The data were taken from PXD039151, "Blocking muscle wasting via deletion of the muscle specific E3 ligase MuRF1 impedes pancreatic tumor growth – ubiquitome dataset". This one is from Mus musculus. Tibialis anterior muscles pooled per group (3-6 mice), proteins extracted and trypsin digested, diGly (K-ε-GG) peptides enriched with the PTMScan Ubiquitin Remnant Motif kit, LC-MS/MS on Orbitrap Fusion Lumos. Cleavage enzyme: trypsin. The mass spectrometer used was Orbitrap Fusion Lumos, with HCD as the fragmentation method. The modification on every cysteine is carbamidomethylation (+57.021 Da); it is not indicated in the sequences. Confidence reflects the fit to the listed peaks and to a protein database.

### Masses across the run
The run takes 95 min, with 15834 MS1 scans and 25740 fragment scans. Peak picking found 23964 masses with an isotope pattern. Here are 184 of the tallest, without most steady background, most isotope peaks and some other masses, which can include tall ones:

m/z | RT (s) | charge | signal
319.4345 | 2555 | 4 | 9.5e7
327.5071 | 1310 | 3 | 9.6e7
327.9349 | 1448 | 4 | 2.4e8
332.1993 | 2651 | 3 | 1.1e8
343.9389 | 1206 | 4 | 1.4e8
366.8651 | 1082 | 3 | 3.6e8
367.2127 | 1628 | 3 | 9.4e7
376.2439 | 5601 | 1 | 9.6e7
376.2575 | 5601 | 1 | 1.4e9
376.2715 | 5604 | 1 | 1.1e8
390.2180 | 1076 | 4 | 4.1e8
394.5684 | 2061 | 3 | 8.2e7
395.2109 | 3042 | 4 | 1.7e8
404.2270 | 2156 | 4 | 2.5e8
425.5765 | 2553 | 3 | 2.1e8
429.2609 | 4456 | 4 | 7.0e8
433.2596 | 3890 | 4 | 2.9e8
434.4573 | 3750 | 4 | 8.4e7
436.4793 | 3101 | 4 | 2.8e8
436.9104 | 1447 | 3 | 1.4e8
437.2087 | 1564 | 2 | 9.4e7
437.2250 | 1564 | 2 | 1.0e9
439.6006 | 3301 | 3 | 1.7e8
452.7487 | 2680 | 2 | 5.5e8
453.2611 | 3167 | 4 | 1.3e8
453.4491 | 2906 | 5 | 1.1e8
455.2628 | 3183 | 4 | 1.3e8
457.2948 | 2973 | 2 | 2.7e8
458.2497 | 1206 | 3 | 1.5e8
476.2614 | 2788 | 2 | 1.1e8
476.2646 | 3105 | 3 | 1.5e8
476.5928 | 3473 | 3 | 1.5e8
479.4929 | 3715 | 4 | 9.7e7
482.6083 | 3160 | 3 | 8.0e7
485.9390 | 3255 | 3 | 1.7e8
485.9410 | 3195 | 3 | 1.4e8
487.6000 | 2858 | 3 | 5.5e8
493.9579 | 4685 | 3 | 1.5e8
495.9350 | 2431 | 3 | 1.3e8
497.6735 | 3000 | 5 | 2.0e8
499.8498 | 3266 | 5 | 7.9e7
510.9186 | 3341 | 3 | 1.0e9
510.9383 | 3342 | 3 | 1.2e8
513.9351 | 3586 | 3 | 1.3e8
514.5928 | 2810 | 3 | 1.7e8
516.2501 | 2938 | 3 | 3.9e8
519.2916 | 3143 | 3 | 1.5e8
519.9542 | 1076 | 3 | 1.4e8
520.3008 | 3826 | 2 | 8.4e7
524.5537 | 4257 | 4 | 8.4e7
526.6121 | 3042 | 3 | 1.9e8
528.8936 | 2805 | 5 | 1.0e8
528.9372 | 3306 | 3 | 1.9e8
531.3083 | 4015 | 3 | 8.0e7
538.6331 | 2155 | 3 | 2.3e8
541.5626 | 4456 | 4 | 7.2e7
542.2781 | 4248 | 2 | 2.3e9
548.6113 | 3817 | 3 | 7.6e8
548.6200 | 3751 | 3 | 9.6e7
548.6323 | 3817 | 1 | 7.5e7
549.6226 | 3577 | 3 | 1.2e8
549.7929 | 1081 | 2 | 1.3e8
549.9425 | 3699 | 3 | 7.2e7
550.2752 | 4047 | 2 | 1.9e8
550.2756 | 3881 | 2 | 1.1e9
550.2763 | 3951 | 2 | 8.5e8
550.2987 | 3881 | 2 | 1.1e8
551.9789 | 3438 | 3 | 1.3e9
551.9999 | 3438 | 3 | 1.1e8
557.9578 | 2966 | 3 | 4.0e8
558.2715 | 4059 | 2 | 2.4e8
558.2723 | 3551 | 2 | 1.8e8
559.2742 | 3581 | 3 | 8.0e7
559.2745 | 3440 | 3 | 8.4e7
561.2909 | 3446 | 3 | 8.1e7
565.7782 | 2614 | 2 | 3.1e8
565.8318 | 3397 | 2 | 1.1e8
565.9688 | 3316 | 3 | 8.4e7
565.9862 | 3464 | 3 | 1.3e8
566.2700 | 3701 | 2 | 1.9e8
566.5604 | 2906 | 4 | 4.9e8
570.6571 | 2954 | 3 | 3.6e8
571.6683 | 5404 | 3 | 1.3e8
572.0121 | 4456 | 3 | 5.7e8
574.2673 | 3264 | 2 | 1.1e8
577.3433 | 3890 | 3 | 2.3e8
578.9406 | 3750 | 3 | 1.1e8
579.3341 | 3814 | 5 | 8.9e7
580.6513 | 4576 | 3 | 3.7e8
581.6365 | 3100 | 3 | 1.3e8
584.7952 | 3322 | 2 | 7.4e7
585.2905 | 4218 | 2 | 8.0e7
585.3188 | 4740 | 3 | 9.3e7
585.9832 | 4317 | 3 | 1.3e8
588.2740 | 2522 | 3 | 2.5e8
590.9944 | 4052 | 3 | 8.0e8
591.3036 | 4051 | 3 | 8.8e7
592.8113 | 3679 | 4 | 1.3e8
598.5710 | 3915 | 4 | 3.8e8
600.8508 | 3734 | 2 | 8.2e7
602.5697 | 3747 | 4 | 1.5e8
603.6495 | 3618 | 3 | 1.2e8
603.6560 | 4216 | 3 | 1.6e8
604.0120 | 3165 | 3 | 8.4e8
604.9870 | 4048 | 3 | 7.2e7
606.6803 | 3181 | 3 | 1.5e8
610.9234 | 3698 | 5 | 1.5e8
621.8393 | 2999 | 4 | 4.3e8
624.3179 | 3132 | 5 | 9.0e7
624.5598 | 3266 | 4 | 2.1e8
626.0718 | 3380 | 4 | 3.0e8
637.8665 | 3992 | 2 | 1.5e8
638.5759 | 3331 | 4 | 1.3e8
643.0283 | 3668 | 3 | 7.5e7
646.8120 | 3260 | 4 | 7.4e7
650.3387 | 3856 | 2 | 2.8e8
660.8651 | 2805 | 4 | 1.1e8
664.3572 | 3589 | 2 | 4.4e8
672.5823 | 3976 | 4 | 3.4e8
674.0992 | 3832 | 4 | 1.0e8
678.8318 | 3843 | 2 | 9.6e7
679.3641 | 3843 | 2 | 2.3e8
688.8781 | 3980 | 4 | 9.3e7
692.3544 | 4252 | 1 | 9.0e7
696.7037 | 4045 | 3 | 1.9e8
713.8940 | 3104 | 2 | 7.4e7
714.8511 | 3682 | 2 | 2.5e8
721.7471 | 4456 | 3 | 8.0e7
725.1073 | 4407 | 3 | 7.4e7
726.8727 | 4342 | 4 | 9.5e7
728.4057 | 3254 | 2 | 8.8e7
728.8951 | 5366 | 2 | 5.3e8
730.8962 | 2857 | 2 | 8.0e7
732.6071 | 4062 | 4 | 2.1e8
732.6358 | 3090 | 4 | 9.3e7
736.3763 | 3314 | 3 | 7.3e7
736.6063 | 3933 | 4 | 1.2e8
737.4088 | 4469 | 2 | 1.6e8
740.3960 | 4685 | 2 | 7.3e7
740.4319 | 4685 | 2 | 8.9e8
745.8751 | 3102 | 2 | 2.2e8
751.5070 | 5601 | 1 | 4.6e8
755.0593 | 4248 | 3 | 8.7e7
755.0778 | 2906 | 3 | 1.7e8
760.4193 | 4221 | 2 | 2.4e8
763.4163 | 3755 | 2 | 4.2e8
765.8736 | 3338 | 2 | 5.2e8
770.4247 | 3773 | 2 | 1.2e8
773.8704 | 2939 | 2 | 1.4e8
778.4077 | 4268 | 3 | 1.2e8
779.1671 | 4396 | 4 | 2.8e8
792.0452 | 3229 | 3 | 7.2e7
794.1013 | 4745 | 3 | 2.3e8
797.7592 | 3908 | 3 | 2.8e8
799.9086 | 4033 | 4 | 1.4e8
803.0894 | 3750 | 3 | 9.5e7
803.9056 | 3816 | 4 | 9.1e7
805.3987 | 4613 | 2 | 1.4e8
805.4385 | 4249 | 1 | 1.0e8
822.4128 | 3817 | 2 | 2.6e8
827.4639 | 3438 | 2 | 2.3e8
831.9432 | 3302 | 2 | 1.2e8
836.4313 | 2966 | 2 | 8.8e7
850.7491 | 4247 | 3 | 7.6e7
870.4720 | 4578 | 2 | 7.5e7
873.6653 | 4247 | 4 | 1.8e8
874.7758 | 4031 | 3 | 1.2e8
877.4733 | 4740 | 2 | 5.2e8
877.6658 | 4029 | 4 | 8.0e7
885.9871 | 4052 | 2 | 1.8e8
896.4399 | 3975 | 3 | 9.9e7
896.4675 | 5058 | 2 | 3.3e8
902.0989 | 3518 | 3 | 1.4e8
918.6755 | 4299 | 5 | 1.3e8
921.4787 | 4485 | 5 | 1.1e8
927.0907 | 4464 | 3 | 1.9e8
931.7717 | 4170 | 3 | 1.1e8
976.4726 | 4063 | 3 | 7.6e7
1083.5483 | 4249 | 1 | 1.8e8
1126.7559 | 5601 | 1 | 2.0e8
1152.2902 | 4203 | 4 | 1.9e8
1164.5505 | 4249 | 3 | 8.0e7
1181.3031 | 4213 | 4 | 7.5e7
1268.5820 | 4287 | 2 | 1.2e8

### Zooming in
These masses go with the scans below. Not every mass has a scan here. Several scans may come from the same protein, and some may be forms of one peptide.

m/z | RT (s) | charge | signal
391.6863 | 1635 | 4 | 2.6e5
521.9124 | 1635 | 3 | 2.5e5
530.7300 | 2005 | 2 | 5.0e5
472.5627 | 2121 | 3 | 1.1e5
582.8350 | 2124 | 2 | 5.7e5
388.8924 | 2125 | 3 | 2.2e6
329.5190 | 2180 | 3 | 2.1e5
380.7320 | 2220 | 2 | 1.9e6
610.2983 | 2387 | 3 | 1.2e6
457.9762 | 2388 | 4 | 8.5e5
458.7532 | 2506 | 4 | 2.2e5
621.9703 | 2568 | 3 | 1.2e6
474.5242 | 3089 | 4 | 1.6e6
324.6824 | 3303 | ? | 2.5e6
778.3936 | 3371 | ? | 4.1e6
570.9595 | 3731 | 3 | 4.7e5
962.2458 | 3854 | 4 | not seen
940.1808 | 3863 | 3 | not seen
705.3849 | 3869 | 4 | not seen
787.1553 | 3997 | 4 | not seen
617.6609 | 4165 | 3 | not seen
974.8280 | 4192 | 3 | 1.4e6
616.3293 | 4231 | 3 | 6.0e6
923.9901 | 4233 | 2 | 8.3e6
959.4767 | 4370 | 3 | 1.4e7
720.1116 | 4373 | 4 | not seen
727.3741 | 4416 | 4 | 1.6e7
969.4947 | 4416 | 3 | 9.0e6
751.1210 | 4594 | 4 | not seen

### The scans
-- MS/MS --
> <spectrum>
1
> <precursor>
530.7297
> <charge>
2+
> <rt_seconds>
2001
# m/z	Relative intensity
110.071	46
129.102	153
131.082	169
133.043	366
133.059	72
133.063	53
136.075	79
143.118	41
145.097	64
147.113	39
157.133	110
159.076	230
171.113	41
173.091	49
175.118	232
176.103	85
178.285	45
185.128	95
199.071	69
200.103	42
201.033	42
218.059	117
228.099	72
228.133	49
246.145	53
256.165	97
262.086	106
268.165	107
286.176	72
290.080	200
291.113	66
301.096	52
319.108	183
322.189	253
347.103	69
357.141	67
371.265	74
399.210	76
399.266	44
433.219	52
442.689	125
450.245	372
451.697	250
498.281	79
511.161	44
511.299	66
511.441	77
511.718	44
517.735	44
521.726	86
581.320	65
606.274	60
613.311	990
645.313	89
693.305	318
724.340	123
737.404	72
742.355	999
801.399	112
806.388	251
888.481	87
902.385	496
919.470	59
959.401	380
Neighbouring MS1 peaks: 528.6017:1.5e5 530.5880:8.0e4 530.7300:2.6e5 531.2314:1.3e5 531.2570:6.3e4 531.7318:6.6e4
Peptide: TGCEYQFR (confidence 99%)
Annotated peaks:
a2 131.082
immonium C(cam) 133.043
immonium Y 136.075
b2 159.076
y1 175.118
int GC 218.059
int CE-28 262.086
int CE 290.080
a3 291.113
b3-18 301.096
b3 319.108
y2 322.189
int GCE 347.103
y3-17 433.219
y6-18^2 442.689
y3 450.245
y6^2 451.697
precursor-18^2 521.726
y4 613.311
y5-18 724.340
y5 742.355
y6 902.385
y7 959.401

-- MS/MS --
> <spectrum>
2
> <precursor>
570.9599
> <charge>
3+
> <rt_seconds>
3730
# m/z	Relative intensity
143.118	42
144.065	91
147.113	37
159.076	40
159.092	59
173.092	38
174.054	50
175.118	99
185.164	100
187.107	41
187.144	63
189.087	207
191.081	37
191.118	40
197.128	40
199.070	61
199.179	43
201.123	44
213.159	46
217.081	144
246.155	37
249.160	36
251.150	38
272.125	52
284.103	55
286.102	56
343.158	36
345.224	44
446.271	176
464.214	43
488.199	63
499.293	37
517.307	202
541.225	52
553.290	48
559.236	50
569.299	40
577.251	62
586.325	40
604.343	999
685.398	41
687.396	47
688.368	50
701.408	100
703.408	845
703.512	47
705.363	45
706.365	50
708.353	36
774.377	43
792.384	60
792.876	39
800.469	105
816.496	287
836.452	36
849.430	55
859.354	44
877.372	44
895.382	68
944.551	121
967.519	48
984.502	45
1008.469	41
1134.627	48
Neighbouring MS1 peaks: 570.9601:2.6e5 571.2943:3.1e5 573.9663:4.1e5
Peptide: DTSTTAW(kyn)QIVSATVAR (confidence 90%)
Annotated peaks:
int SA 159.076
immonium W 159.092
int TA 173.092
y1 175.118
int IV-28 185.164
int VS 187.107
a2 189.087
b2-18 199.070
int TV 201.123
int IV 213.159
b2 217.081
y2 246.155
b3-18 286.102
y3 345.224
y4 446.271
int TTAW(kyn) 464.214
b5-18 488.199
y5-18 499.293
y5 517.307
b6-18 559.236
b6 577.251
y6-18 586.325
y6 604.343
y7-18 685.398
y7 703.408
y8 816.496
b8-18 877.372
b8 895.382
y9 944.551
b9 1008.469
y10 1134.627

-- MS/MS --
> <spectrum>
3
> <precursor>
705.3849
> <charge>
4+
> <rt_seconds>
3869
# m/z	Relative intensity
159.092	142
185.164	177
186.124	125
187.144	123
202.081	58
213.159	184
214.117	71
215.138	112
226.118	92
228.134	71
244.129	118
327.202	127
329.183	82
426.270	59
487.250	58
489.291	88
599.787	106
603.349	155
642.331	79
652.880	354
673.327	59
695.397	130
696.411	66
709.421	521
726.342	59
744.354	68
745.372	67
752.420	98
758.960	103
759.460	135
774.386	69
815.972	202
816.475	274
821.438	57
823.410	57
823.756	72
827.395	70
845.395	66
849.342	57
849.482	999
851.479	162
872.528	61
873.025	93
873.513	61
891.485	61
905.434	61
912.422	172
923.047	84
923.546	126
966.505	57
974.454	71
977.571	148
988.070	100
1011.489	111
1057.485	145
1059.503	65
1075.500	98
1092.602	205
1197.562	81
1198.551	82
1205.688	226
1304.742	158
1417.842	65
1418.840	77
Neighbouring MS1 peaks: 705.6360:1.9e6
Peptide: LTNSAGEATETLNVIVLDKPGPPTGPVK (confidence 99%)
Annotated peaks:
int VI-28 185.164
int NV-28 186.124
a2 187.144
int NS 202.081
int VI 213.159
int NV 214.117
b2 215.138
int LN 228.134
int DK 244.129
int LNV 327.202
b3 329.183
int NVIV 426.270
b5 487.250
y10^2 489.291
y12^2 603.349
y13^2 652.880
b7 673.327
y7 695.397
y14^2 709.421
b8-18 726.342
b8 744.354
y8 752.420
y15^2 758.960
y15^2+i 759.460
y16^2 815.972
y16^2+i 816.475
b9-18 827.395
b9 845.395
y9 849.482
y17^2 872.528
y17^2+i 873.025
y18^2 923.047
y18^2+i 923.546
b10 974.454
y10 977.571
b11-18 1057.485
b11 1075.500
y11 1092.602
y12 1205.688
y13 1304.742
y14 1417.842
y14+i 1418.840

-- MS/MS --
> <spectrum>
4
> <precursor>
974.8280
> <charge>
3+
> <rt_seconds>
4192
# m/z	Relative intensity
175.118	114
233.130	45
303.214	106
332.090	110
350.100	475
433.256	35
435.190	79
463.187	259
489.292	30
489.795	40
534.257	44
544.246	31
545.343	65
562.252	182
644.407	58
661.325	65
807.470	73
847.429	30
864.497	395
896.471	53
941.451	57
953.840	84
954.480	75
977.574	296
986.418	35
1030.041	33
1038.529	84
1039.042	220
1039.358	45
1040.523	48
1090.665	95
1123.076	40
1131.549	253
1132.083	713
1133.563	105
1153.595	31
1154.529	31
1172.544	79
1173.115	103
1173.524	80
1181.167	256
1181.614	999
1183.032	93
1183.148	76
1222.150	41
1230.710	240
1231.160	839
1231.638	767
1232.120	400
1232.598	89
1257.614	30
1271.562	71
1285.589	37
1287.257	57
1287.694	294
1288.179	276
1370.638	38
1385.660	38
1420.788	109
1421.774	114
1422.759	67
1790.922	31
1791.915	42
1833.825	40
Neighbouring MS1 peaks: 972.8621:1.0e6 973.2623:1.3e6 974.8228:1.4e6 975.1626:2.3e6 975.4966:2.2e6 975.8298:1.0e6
Peptide: DSM(ox)IVVWERPASDGGSEILGYVLEKR (confidence 99%)
Annotated peaks:
y1 175.118
y2 303.214
b3-18 332.090
b3 350.100
a4 435.190
b4 463.187
y8^2 489.292
a5 534.257
b5-18 544.246
y4 545.343
b5 562.252
y5 644.407
b6 661.325
y6 807.470
y16^2 847.429
y7 864.497
y8 977.574
y19-17^2 1030.041
y19^2 1038.529
y9 1090.665
y20-17^2 1123.076
y22-17^2 1222.150
b12-17 1370.638
y13 1420.788
y17 1790.922
y17+i 1791.915

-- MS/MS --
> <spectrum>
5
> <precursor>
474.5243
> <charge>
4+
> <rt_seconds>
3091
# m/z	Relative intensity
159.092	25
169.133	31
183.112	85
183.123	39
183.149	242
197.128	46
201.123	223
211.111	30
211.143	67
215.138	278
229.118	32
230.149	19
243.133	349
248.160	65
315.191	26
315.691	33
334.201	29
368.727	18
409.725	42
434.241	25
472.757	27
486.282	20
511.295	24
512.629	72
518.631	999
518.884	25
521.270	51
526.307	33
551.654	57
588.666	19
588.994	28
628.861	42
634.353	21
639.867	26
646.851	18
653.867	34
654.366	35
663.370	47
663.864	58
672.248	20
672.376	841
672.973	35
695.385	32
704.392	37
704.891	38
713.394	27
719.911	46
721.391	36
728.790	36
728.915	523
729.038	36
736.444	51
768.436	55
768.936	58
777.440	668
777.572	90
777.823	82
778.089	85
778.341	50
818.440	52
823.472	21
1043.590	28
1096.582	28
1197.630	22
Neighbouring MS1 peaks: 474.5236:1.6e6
Peptide: IEVPISGRPKPSISWTK (confidence 99%)
Annotated peaks:
immonium W 159.092
int VP-28 169.133
int IS-18 183.112
int PI-28 183.149
int VP 197.128
int IS 201.123
int PI 211.143
a2 215.138
int EV 229.118
y2-18 230.149
b2 243.133
y2 248.160
y7^2 409.725
y3 434.241
y13^3 486.282
int PISGR 511.295
y14^3 518.631
y4 521.270
y15^3 551.654
y11^2 628.861
y5 634.353
y12-18^2 663.370
y12-17^2 663.864
y12^2 672.376
y13-18^2 719.911
y6 721.391
y13^2 728.915
y14-18^2 768.436
y14-17^2 768.936
y14^2 777.440
y7 818.440
y9 1043.590

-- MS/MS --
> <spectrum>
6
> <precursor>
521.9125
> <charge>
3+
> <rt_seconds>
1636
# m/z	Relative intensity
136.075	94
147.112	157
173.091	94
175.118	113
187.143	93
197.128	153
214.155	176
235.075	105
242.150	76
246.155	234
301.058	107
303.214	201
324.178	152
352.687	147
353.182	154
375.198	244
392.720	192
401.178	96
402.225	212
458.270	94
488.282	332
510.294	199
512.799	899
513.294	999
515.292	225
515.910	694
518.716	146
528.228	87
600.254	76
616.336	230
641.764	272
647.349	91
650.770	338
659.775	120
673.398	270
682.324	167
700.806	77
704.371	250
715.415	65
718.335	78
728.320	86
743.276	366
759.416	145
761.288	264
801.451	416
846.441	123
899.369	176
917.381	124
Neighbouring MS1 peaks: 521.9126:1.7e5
Peptide: EACREDVGHYTVK (confidence 99%)
Annotated peaks:
immonium Y 136.075
y1 147.112
a2 173.091
y5^2 324.178
y6^2 352.687
int RED 401.178
y7^2 402.225
y4 510.294
precursor-18^3 515.910
b9-18^2 518.716
b10-18^2 600.254
y5 647.349
b11-18^2 650.770
b11^2 659.775
y11^2 682.324
y6 704.371
b6-18 743.276
b6 761.288
b8-18 899.369
b8 917.381

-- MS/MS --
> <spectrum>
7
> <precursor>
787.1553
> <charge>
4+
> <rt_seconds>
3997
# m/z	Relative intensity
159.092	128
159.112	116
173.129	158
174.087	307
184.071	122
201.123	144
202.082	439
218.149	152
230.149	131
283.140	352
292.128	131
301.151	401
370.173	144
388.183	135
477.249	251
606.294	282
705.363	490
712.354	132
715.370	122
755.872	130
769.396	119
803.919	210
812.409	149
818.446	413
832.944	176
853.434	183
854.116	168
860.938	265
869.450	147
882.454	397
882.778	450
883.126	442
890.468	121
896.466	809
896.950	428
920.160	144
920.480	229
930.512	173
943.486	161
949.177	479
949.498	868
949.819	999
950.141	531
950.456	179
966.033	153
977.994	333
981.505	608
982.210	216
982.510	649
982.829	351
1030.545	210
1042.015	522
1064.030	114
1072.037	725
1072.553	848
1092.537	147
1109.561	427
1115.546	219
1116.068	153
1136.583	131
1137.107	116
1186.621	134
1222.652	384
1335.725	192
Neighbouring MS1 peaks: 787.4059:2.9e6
Peptide: NSVSLSWTKPEHDGGSKIIQYIVEMQAK (confidence 99%)
Annotated peaks:
immonium W 159.092
a2 174.087
b2-18 184.071
y2-17 201.123
b2 202.082
y2 218.149
int TK 230.149
b3-18 283.140
int QY 292.128
b3 301.151
b4-18 370.173
b4 388.183
y4 477.249
y5 606.294
y6 705.363
y7 818.446
y15^2 832.944
y22^3 853.434
y23^3 882.454
y16^2 890.468
b17-18^2 896.950
y24^3 920.160
y8 981.505
y8+i 982.510
y19^2 1072.037
y9-17 1092.537
y9 1109.561
y21^2 1186.621
y10 1222.652
y11 1335.725

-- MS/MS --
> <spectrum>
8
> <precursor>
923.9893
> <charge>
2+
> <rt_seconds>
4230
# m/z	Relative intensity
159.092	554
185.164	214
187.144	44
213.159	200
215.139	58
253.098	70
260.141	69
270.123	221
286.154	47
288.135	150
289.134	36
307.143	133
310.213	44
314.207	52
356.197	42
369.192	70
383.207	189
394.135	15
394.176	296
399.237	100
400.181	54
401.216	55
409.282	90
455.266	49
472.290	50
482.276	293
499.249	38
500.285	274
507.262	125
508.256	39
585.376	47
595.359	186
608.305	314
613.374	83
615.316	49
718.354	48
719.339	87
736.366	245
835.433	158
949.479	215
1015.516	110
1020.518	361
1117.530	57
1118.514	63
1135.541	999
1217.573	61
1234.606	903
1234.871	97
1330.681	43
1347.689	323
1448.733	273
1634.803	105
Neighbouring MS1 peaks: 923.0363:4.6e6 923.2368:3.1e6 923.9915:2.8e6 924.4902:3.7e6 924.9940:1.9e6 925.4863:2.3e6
Peptide: LVWTLVDANVQTLSCK (confidence 99%)
Annotated peaks:
immonium W 159.092
a2 185.164
int TL-28 187.144
b2 213.159
int TL 215.139
int WT-28 260.141
int WT-18 270.123
int VW 286.154
int WT 288.135
y2-18 289.134
y2 307.143
int TLV 314.207
int WTL-18 383.207
y3 394.176
b3 399.237
int VDAN 400.181
int WTL 401.216
a4 472.290
b4-18 482.276
b4 500.285
y4 507.262
a5 585.376
b5-18 595.359
y5 608.305
b5 613.374
y6-18 718.354
y6-17 719.339
y6 736.366
y7 835.433
y8 949.479
y9 1020.518
y10-18 1117.530
y10-17 1118.514
y10 1135.541
y11-17 1217.573
y11 1234.606
y12-17 1330.681
y12 1347.689
y13 1448.733
y14 1634.803

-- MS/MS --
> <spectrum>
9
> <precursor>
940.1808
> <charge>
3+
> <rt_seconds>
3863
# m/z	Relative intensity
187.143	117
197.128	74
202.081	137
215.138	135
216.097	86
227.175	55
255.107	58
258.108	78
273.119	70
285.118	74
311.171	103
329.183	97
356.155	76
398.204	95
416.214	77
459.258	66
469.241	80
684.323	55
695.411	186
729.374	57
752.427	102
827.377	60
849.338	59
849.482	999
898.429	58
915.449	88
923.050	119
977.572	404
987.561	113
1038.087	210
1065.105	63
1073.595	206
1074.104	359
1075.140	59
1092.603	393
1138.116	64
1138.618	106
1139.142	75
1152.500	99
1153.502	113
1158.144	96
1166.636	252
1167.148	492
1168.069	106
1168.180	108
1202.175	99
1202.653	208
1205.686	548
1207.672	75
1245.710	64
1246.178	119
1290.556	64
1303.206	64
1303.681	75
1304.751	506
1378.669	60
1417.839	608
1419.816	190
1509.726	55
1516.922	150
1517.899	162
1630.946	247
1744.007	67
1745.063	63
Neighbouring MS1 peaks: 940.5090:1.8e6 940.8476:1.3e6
The same neutral mass as scan 3, in a different charge state and at about the same time. Recurring here: scan 3's y8, y9, y10, y11, y12, y13, y14 and y18^2.
Peptide: LTNSAGEATETLNVIVLDKPGPPTGPVK (confidence 99%)
Annotated peaks:
a2 187.143
b2-18 197.128
int NS 202.081
b2 215.138
int TN 216.097
int NSA-18 255.107
int AGE 258.108
int NSA 273.119
b3-18 311.171
b3 329.183
b4-18 398.204
b4 416.214
b5-18 469.241
y7 695.411
y8 752.427
b9-18 827.377
y9 849.482
y18^2 923.050
y10 977.572
y19^2 987.561
y20^2 1038.087
y21-17^2 1065.105
y21^2 1073.595
y21^2+i 1074.104
y11 1092.603
y22^2 1138.116
y22^2+i 1138.618
y23^2 1166.636
y23^2+i 1167.148
y24^2 1202.175
y12 1205.686
y13 1304.751
y14 1417.839
y15 1516.922
y16 1630.946
y17 1744.007

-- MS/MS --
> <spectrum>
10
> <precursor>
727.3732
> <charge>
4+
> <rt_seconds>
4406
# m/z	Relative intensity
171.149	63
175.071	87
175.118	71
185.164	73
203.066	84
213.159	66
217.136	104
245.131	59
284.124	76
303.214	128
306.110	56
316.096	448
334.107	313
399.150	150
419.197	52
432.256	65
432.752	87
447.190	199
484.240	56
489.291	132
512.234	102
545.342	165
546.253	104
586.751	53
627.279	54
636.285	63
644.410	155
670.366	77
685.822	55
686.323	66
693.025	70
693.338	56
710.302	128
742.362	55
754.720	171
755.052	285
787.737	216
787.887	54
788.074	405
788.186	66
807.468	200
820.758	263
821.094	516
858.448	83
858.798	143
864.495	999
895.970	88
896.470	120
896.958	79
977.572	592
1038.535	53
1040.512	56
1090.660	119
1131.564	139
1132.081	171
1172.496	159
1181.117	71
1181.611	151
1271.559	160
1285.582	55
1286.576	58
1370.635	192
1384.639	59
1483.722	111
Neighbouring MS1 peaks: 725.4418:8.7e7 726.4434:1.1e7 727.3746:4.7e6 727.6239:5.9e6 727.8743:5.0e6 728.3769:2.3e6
Compared with scan 4, this peptide measures about 16.00 Da lighter. The peaks in common include that scan's y4, y5, y6, y7, y8, y8^2, y9 and y19^2. Moved by the same mass: that scan's b3 to 334.107, b4 to 447.190, b5 to 546.253.
Peptide: DSMIVVWERPASDGGSEILGYVLEKR (confidence 99%)
Annotated peaks:
a2 175.071
y1 175.118
int IV-28 185.164
b2 203.066
int IV 213.159
int MI-28 217.136
int MI 245.131
y2 303.214
a3 306.110
b3-18 316.096
b3 334.107
a4 419.197
y3 432.256
y7^2 432.752
b4 447.190
y8^2 489.291
y4 545.342
b5 546.253
y5 644.410
y20^3 754.720
y20^3+i 755.052
y21^3 787.737
y21^3+i 788.074
y6 807.468
y22^3 820.758
y22^3+i 821.094
y23^3 858.448
y7 864.495
y17^2 895.970
y17^2+i 896.470
y8 977.572
y19^2 1038.535
y9 1090.660
y20^2 1131.564
y21^2 1181.117
y21^2+i 1181.611

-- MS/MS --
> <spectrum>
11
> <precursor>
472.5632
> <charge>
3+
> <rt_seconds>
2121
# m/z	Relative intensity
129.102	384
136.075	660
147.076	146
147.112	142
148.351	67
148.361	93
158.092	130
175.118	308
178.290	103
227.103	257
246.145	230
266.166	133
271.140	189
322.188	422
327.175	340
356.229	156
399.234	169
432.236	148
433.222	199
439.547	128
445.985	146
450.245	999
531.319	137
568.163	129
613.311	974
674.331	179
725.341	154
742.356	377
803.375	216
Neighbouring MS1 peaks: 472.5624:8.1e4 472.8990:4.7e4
Relative to scan 1, this peptide measures about 355.22 Da heavier. The peaks in common include that scan's y1, y2, y3, y4 and y5. Moved by the same mass: scan 1's b3 to 674.331 (b5 here).
Peptide: LK(gg)TGCEYQFR (confidence 99%)
Annotated peaks:
immonium Y 136.075
y1-17 158.092
y1 175.118
y2 322.188
b2 356.229
y3-18 432.236
y3-17 433.222
y3 450.245
y4 613.311
b5 674.331
y5 742.356
b6 803.375

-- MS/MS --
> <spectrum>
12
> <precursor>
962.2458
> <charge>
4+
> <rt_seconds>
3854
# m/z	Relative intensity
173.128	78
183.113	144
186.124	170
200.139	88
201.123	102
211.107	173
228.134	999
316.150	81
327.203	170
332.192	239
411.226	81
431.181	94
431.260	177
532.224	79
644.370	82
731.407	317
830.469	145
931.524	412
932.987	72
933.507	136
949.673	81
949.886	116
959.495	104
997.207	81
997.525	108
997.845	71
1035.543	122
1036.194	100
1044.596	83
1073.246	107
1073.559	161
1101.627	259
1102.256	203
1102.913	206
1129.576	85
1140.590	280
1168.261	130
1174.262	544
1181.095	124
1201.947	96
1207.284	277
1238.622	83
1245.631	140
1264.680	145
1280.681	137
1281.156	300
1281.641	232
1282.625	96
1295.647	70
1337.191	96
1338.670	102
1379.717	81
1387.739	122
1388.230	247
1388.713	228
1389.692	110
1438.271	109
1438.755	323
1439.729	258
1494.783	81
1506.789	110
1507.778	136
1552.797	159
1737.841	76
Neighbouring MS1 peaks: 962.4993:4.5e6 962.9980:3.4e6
Peptide: INVTDSLDLTTLSIKETHKDDGGQYGITVSNVVGQK (confidence 90%)
Annotated peaks:
a2 200.139
b2-17 211.107
b2 228.134
int VTD 316.150
b3 327.203
y3 332.192
b4-17 411.226
y4 431.260
y6 644.370
y7 731.407
y8 830.469
y9 931.524
y10 1044.596
y11 1101.627
y12 1264.680
y25^2 1337.191
y28^2 1494.783
y15 1506.789

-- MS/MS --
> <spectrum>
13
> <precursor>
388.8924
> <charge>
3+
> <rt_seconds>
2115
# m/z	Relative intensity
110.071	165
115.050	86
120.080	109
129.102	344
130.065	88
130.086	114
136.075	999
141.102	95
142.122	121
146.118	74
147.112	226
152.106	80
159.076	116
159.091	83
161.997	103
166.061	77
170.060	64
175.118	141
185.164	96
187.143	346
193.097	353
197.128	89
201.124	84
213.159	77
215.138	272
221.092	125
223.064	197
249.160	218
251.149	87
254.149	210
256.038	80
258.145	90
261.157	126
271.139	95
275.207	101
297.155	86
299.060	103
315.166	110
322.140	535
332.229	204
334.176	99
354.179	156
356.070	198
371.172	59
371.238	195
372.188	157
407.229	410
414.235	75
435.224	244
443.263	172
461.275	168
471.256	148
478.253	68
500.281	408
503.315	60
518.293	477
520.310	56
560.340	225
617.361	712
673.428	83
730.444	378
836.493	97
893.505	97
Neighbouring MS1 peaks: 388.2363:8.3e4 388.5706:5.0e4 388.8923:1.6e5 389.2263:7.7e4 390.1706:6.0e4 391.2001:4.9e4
Peptide: ITGYIVEK(gg)K (confidence 99%)
Annotated peaks:
y1-18 129.102
y1-17 130.086
immonium Y 136.075
y1 147.112
a2 187.143
b2-18 197.128
b2 215.138
b3-18 254.149
int TGY 322.140
int GYI 334.176
y2-18 371.238
a4 407.229
b4 435.224
int VEK(gg) 471.256
y3-18 500.281
y3 518.293
y4 617.361
y5 730.444
y6 893.505

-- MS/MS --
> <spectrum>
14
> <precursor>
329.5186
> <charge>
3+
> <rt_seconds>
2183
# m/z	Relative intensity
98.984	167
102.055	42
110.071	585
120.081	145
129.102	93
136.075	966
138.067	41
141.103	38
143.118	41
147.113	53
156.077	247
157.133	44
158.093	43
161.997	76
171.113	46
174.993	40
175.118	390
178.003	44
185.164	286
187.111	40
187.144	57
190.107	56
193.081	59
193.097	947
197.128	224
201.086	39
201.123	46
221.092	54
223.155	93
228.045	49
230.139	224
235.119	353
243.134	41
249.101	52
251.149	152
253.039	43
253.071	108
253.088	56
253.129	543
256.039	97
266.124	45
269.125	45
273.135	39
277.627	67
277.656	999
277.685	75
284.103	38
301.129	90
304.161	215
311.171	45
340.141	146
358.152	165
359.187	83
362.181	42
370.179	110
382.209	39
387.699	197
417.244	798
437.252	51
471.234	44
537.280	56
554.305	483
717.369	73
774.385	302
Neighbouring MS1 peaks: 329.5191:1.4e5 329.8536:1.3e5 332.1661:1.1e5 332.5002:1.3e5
Peptide: VIGYHLER (confidence 99%)
Annotated peaks:
immonium E 102.055
immonium H 110.071
immonium Y 136.075
int IG-28 143.118
y1-17 158.093
int IG 171.113
y1 175.118
a2 185.164
int GY-28 193.097
int GY 221.092
int HL-28 223.155
int LE 243.134
int HL 251.149
int YH-28 273.135
y4^2 277.656
int YH 301.129
y2 304.161
int GYH 358.152
y5^2 359.187
y6^2 387.699
y3 417.244
int IGYH 471.234
y4-17 537.280
y4 554.305
y5 717.369
y6 774.385

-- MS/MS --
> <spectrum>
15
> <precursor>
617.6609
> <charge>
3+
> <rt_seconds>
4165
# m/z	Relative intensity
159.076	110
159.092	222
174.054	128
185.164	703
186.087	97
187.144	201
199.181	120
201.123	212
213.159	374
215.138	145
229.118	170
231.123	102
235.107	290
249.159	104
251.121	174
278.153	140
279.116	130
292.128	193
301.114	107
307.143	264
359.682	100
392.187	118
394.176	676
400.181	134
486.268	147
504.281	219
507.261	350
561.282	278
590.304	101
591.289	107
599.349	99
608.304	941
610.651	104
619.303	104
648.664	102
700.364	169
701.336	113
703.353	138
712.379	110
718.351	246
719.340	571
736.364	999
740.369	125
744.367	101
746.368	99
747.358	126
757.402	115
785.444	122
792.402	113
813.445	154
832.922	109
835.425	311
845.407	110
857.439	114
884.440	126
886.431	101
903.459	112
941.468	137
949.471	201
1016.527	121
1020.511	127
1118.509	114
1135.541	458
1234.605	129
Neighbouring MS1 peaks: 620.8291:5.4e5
Relative to scan 8, this peptide measures about 4.00 Da heavier. The peaks in common include scan 8's y4, y5, y6, y7, y8, y9, y10 and y11. Moved by the same mass: that scan's b4 to 504.281.
Peptide: LVW(kyn)TLVDANVQTLSCK (confidence 90%)
Annotated peaks:
immonium W 159.092
a2 185.164
int AN 186.087
int TL-28 187.144
int LS 201.123
b2 213.159
int TL 215.138
int W(kyn)T 292.128
int DAN 301.114
y2 307.143
y6-18^2 359.682
y3 394.176
int VDAN 400.181
b4-18 486.268
b4 504.281
y4 507.261
y5-18 590.304
y5-17 591.289
b5-18 599.349
y5 608.304
y6-18 718.351
y6-17 719.340
y6 736.364
b7-18 813.445
y7 835.425
y8 949.471
b9 1016.527
y9 1020.511
y10-17 1118.509
y10 1135.541
y11 1234.605

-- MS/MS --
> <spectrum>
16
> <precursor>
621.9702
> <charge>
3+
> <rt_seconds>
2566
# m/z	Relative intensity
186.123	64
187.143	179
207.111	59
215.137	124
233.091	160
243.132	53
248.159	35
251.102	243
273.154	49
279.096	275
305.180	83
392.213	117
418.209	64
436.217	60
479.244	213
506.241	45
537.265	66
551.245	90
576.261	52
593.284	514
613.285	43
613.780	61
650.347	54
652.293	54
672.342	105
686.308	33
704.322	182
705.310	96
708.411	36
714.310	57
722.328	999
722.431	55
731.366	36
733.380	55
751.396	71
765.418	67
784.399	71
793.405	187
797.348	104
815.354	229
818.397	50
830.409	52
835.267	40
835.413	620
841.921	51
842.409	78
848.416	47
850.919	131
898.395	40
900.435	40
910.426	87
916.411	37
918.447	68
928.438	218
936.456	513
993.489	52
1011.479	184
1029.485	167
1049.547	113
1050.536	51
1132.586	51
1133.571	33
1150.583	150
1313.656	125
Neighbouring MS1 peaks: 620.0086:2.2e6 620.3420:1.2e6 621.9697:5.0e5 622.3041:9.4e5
Peptide: YDSGKYTLTLENSSGTK (confidence 99%)
Annotated peaks:
int GK 186.123
int TL-28 187.143
int TL 215.137
int LE 243.132
y2 248.159
a2 251.102
int SGK 273.154
b2 279.096
y3 305.180
y4 392.213
y8^2 418.209
int SGKY 436.217
y5 479.244
b9-18^2 506.241
b5 551.245
y6-17 576.261
y6 593.284
a6 686.308
y7-18 704.322
y7-17 705.310
b6 714.310
y7 722.328
y15-18^2 784.399
y15^2 793.405
b7-18 797.348
b7 815.354
y8-17 818.397
y8 835.413
y16-18^2 841.921
y16-17^2 842.409
y16^2 850.919
b8-18 910.426
y9-18 918.447
b8 928.438
y9 936.456
b9-18 1011.479
b9 1029.485
y10 1049.547
y11-18 1132.586
y11-17 1133.571
y11 1150.583
y12 1313.656

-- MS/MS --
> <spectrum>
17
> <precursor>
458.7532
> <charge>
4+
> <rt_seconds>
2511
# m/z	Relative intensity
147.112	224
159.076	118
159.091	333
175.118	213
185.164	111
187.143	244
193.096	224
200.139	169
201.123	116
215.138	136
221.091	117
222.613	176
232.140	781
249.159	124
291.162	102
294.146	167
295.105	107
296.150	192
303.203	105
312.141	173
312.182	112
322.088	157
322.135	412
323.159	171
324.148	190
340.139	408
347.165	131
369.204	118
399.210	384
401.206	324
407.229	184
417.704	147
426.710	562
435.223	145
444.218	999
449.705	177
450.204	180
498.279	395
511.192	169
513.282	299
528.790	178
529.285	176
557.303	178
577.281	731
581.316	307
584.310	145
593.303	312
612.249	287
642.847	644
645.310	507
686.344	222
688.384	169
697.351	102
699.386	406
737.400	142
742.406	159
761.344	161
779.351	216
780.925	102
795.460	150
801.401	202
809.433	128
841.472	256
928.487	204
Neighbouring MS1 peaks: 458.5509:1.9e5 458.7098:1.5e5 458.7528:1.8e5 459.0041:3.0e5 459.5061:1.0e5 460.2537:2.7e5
Peptide: ITGYIVEKK(gg)ELPDGR (confidence 75%); or ITGYIVEK(gg)KELPDGR (confidence 20%)
The fragments leave the site open.
Annotated peaks (first sequence):
y1 175.118
a2 187.143
b2 215.138
y4^2 222.613
y2 232.140
y3 347.165
a4 407.229
b4 435.223
y4 444.218
y8^2 528.790
y5 557.303
y9-18^2 584.310
y10^2 642.847
y6 686.344
y11^2 699.386
y12^2 780.925
y13^2 809.433
y7 928.487

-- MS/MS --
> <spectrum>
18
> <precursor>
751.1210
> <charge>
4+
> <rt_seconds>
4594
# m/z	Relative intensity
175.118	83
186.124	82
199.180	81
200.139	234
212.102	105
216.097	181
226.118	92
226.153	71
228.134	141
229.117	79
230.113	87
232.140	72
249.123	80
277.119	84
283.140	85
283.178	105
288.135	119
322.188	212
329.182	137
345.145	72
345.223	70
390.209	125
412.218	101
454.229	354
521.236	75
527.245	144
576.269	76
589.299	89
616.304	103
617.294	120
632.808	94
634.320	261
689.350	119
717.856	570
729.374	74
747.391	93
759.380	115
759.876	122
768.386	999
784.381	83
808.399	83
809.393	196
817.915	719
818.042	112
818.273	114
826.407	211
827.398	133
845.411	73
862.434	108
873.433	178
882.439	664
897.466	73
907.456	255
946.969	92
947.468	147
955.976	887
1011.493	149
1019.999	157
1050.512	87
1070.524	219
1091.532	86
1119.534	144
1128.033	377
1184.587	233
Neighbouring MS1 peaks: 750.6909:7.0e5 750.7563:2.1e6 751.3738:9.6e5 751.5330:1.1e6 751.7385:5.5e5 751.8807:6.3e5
Peptide: ASFTNIIDTQFEVTGLLEDHRYEFR (confidence 99%)
Annotated peaks:
y1 175.118
int NI-28 200.139
int TQ-18 212.102
int TN 216.097
y3^2 226.118
int NI 228.134
int ID 229.117
int TQ 230.113
int FT 249.123
int FE 277.119
b3-18 288.135
y2 322.188
int TNI 329.182
y6^2 454.229
b5 521.236
y8^2 576.269
b6-18 616.304
b6-17 617.294
y9^2 632.808
b6 634.320
y10^2 689.350
y11^2 717.856
b7 747.391
y12-18^2 759.380
y12-17^2 759.876
y12^2 768.386
y13-17^2 809.393
y13^2 817.915
b8-17 845.411
b8 862.434
y14-18^2 873.433
y14^2 882.439
y6 907.456
y15-18^2 946.969
y15-17^2 947.468
y15^2 955.976
y16-17^2 1011.493
y16^2 1019.999
y17^2 1070.524
b10 1091.532
y18-17^2 1119.534
y18^2 1128.033
y19^2 1184.587

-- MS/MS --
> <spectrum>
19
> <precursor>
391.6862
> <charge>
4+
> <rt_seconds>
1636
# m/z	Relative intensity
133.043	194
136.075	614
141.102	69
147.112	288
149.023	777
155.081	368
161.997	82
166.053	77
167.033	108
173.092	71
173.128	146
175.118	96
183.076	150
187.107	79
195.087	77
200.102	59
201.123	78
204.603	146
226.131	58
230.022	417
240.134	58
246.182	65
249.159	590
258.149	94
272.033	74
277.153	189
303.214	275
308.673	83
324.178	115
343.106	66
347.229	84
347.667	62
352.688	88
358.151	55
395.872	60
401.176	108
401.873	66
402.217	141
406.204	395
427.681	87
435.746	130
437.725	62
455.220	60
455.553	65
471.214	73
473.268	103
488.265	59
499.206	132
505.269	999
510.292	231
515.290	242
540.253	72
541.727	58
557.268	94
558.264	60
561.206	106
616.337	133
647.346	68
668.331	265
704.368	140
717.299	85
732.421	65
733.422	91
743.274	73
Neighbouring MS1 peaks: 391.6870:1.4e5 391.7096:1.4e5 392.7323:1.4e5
Same neutral mass as scan 6, in a different charge state and at about the same time. The peaks in common include that scan's y1, y4, y5, y5^2, y6, y6^2 and y7^2.
Peptide: EACREDVGHYTVK (confidence 99%)
Annotated peaks:
immonium C(cam) 133.043
immonium Y 136.075
y1 147.112
a2 173.092
b2-18 183.076
y2 246.182
y5^2 324.178
b3-18 343.106
y3 347.229
y6^2 352.688
int GHY 358.151
int RED 401.176
y10^3 401.873
y7^2 402.217
y11^3 455.220
y11^3+i 455.553
b4-18 499.206
y4 510.292
int CRED 561.206
y5 647.346
y6 704.368
b6-18 743.274

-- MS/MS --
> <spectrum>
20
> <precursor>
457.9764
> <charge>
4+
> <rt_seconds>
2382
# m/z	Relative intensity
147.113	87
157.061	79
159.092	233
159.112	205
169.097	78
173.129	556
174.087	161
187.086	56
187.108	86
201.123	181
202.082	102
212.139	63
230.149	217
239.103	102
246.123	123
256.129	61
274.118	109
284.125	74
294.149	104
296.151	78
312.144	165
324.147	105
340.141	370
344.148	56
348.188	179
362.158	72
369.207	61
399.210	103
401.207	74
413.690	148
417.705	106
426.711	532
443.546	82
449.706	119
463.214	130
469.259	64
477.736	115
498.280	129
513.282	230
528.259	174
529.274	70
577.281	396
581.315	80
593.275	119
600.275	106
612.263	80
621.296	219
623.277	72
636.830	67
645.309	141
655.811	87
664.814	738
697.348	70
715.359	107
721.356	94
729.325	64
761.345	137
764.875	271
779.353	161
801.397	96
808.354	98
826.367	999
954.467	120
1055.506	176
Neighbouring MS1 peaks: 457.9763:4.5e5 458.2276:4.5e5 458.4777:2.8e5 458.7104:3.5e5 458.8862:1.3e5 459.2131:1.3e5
Compared with scan 7, the neutral mass is about 1316.72 Da lighter. Shared peaks include scan 7's b2. Moved by the same mass, divided by the ion's charge: that scan's y19^2 to 413.690 (y8^2 here), y21^2 to 528.259 (y10^2 here), y23^3 to 443.546 (y12^3 here).
Peptide: NSVSLSWTKPEHDGGSK (confidence 99%)
Annotated peaks:
y1 147.113
immonium W 159.092
int SV-28 159.112
int SV-18 169.097
int SL-28 173.129
a2 174.087
int SV 187.108
int SL 201.123
b2 202.082
int TK-18 212.139
int TK 230.149
int SW-28 246.123
int SW 274.118
b3-17 284.125
y4 348.188
y8^2 413.690
y12^3 443.546
y5 463.214
y9^2 477.736
int WTKP 513.282
y10^2 528.259
y6 600.275
y11^2 621.296
y12-18^2 655.811
y12^2 664.814
y13^2 721.356
y7 729.325
b14-17^2 761.345
y14^2 764.875
y8-18 808.354
y8 826.367
y9 954.467
y10 1055.506

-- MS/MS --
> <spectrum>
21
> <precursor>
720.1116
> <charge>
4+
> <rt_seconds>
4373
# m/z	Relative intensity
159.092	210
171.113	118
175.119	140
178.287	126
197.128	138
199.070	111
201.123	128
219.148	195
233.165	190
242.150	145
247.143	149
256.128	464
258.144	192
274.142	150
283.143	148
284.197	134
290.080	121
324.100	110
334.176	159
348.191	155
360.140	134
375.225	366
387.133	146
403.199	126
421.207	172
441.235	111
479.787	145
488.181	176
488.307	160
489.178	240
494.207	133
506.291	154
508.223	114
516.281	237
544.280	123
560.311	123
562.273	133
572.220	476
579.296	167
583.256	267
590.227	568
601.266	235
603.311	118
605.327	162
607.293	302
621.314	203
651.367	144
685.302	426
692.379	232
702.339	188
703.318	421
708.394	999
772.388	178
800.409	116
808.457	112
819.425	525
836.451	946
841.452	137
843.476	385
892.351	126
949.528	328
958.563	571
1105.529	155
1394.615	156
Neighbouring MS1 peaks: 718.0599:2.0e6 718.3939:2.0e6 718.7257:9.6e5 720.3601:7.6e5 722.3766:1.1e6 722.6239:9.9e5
Peptide: SSVFLSWTKPIYDGGCEIQGYIVEK at M+1 (confidence 90%)
Annotated peaks:
immonium W 159.092
b3-18 256.128
y2-18 258.144
b3 274.142
int SVF 334.176
int FLS 348.191
y3 375.225
b4-18 403.199
b4 421.207
y4 488.307
b5-18 516.281
b6-18 603.311
b6 621.314
y5 651.367
y6 708.394
y21^3 819.425
y7 836.451
y8 949.528

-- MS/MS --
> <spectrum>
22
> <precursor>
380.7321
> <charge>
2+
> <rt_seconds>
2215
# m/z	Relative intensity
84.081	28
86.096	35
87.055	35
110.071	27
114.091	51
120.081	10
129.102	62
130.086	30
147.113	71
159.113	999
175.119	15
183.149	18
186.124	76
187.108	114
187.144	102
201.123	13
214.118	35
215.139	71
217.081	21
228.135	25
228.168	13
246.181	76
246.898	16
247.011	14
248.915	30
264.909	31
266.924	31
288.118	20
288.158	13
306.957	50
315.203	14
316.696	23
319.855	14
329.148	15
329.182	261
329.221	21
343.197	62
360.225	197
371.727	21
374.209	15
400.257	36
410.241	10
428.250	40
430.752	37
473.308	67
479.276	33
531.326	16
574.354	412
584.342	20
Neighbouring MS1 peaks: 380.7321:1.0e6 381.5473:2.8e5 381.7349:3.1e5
Peptide: SVTINVK (confidence 99%)
Annotated peaks:
immonium K-17 84.081
immonium L/I 86.096
immonium N 87.055
y1-18 129.102
y1-17 130.086
y1 147.113
a2 159.113
int NV-28 186.124
b2 187.108
int TI-28 187.144
int VT 201.123
int NV 214.118
int TI 215.139
int IN 228.135
y2-18 228.168
y2 246.181
b3 288.158
int TIN 329.182
y3-17 343.197
y3 360.225
precursor-18^2 371.727
int VTIN 428.250
y4 473.308
y5 574.354

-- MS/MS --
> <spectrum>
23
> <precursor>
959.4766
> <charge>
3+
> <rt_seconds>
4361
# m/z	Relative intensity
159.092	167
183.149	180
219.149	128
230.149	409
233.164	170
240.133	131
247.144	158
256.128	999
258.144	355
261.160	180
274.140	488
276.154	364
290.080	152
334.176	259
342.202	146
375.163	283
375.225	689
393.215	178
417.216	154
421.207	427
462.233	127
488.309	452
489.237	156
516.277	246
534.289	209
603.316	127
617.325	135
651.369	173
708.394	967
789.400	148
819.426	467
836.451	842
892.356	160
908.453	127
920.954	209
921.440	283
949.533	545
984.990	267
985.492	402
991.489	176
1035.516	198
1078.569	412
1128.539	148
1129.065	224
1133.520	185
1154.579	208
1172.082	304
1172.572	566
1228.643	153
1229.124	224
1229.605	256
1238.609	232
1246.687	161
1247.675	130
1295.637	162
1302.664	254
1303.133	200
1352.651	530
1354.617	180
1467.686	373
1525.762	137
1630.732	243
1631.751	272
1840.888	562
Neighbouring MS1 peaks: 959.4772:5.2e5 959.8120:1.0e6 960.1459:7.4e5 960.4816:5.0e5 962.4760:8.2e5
Peptide: SSVFLSWTKPIYDGGCEIQGYIVEK (confidence 99%)
Annotated peaks:
immonium W 159.092
int VF-28 219.149
int TK 230.149
int FL-28 233.164
int VF 247.144
b3-18 256.128
y2-18 258.144
int FL 261.160
b3 274.140
y2 276.154
int CE 290.080
int SVF 334.176
int IVE 342.202
y3 375.225
a4 393.215
b4 421.207
int IQGY 462.233
y4 488.309
int PIYD 489.237
b5-18 516.277
b5 534.289
b6-18 603.316
y5 651.369
y6 708.394
b7-18 789.400
y7-17 819.426
y7 836.451
b8 908.453
y16^2 920.954
y8 949.533
y17^2 984.990
y17^2+i 985.492
y18^2 1035.516
y9 1078.569
y19^2 1128.539
y20^2 1172.082
y10 1238.609
b11 1246.687
y11 1295.637
y12 1352.651
y13 1467.686
y14 1630.732
y16 1840.888

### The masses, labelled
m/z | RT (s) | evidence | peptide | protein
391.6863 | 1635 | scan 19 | EACREDVGHYTVK | Ttn
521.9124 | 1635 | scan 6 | EACREDVGHYTVK | Ttn
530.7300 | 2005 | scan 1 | TGCEYQFR | Ttn
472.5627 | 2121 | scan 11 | LK(gg)TGCEYQFR | Ttn
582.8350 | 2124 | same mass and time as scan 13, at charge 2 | ITGYIVEK(gg)K | Ttn
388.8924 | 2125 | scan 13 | ITGYIVEK(gg)K | Ttn
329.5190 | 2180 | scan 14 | VIGYHLER | Ttn
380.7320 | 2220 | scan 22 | SVTINVK | Ttn
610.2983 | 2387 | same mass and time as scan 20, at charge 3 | NSVSLSWTKPEHDGGSK | Ttn
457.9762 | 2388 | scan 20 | NSVSLSWTKPEHDGGSK | Ttn
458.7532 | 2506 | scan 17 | ITGYIVEKK(gg)ELPDGR (site uncertain) | Ttn
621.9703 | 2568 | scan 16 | YDSGKYTLTLENSSGTK | Ttn
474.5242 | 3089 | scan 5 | IEVPISGRPKPSISWTK | Ttn
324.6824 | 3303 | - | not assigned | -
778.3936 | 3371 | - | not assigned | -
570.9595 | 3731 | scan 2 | DTSTTAW(kyn)QIVSATVAR | Ttn
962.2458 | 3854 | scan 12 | INVTDSLDLTTLSIKETHKDDGGQYGITVSNVVGQK | Ttn
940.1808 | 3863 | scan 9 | LTNSAGEATETLNVIVLDKPGPPTGPVK | Ttn
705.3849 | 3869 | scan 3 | LTNSAGEATETLNVIVLDKPGPPTGPVK | Ttn
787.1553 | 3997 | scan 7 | NSVSLSWTKPEHDGGSKIIQYIVEMQAK | Ttn
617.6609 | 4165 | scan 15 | LVW(kyn)TLVDANVQTLSCK | Ttn
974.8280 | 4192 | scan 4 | DSM(ox)IVVWERPASDGGSEILGYVLEKR | Ttn
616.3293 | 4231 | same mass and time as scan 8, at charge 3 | LVWTLVDANVQTLSCK | Ttn
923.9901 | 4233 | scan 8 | LVWTLVDANVQTLSCK | Ttn
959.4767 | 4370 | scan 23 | SSVFLSWTKPIYDGGCEIQGYIVEK | Ttn
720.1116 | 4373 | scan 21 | SSVFLSWTKPIYDGGCEIQGYIVEK at M+1 | Ttn
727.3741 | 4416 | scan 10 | DSMIVVWERPASDGGSEILGYVLEKR | Ttn
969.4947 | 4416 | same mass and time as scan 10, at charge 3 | DSMIVVWERPASDGGSEILGYVLEKR | Ttn
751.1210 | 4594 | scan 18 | ASFTNIIDTQFEVTGLLEDHRYEFR | Ttn

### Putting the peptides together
- Scans 1, 2, 3, 4, 5, 6, 7, 8, 9, 10, 11, 12, 13, 14, 15, 16, 17, 18, 19, 20, 21, 22 and 23: 18 peptides of Titin (Ttn, A2ASS6). These scans cover residues 23998-24038, 24071-24086, 24094-24103, 24161-24168, 24259-24273, 24277-24301, 24415-24421, 24471-24486, 24540-24565, 24641-24665, 24795-24811, 24934-24961, 25038-25054 and 25065-25100 of its 35213 residues.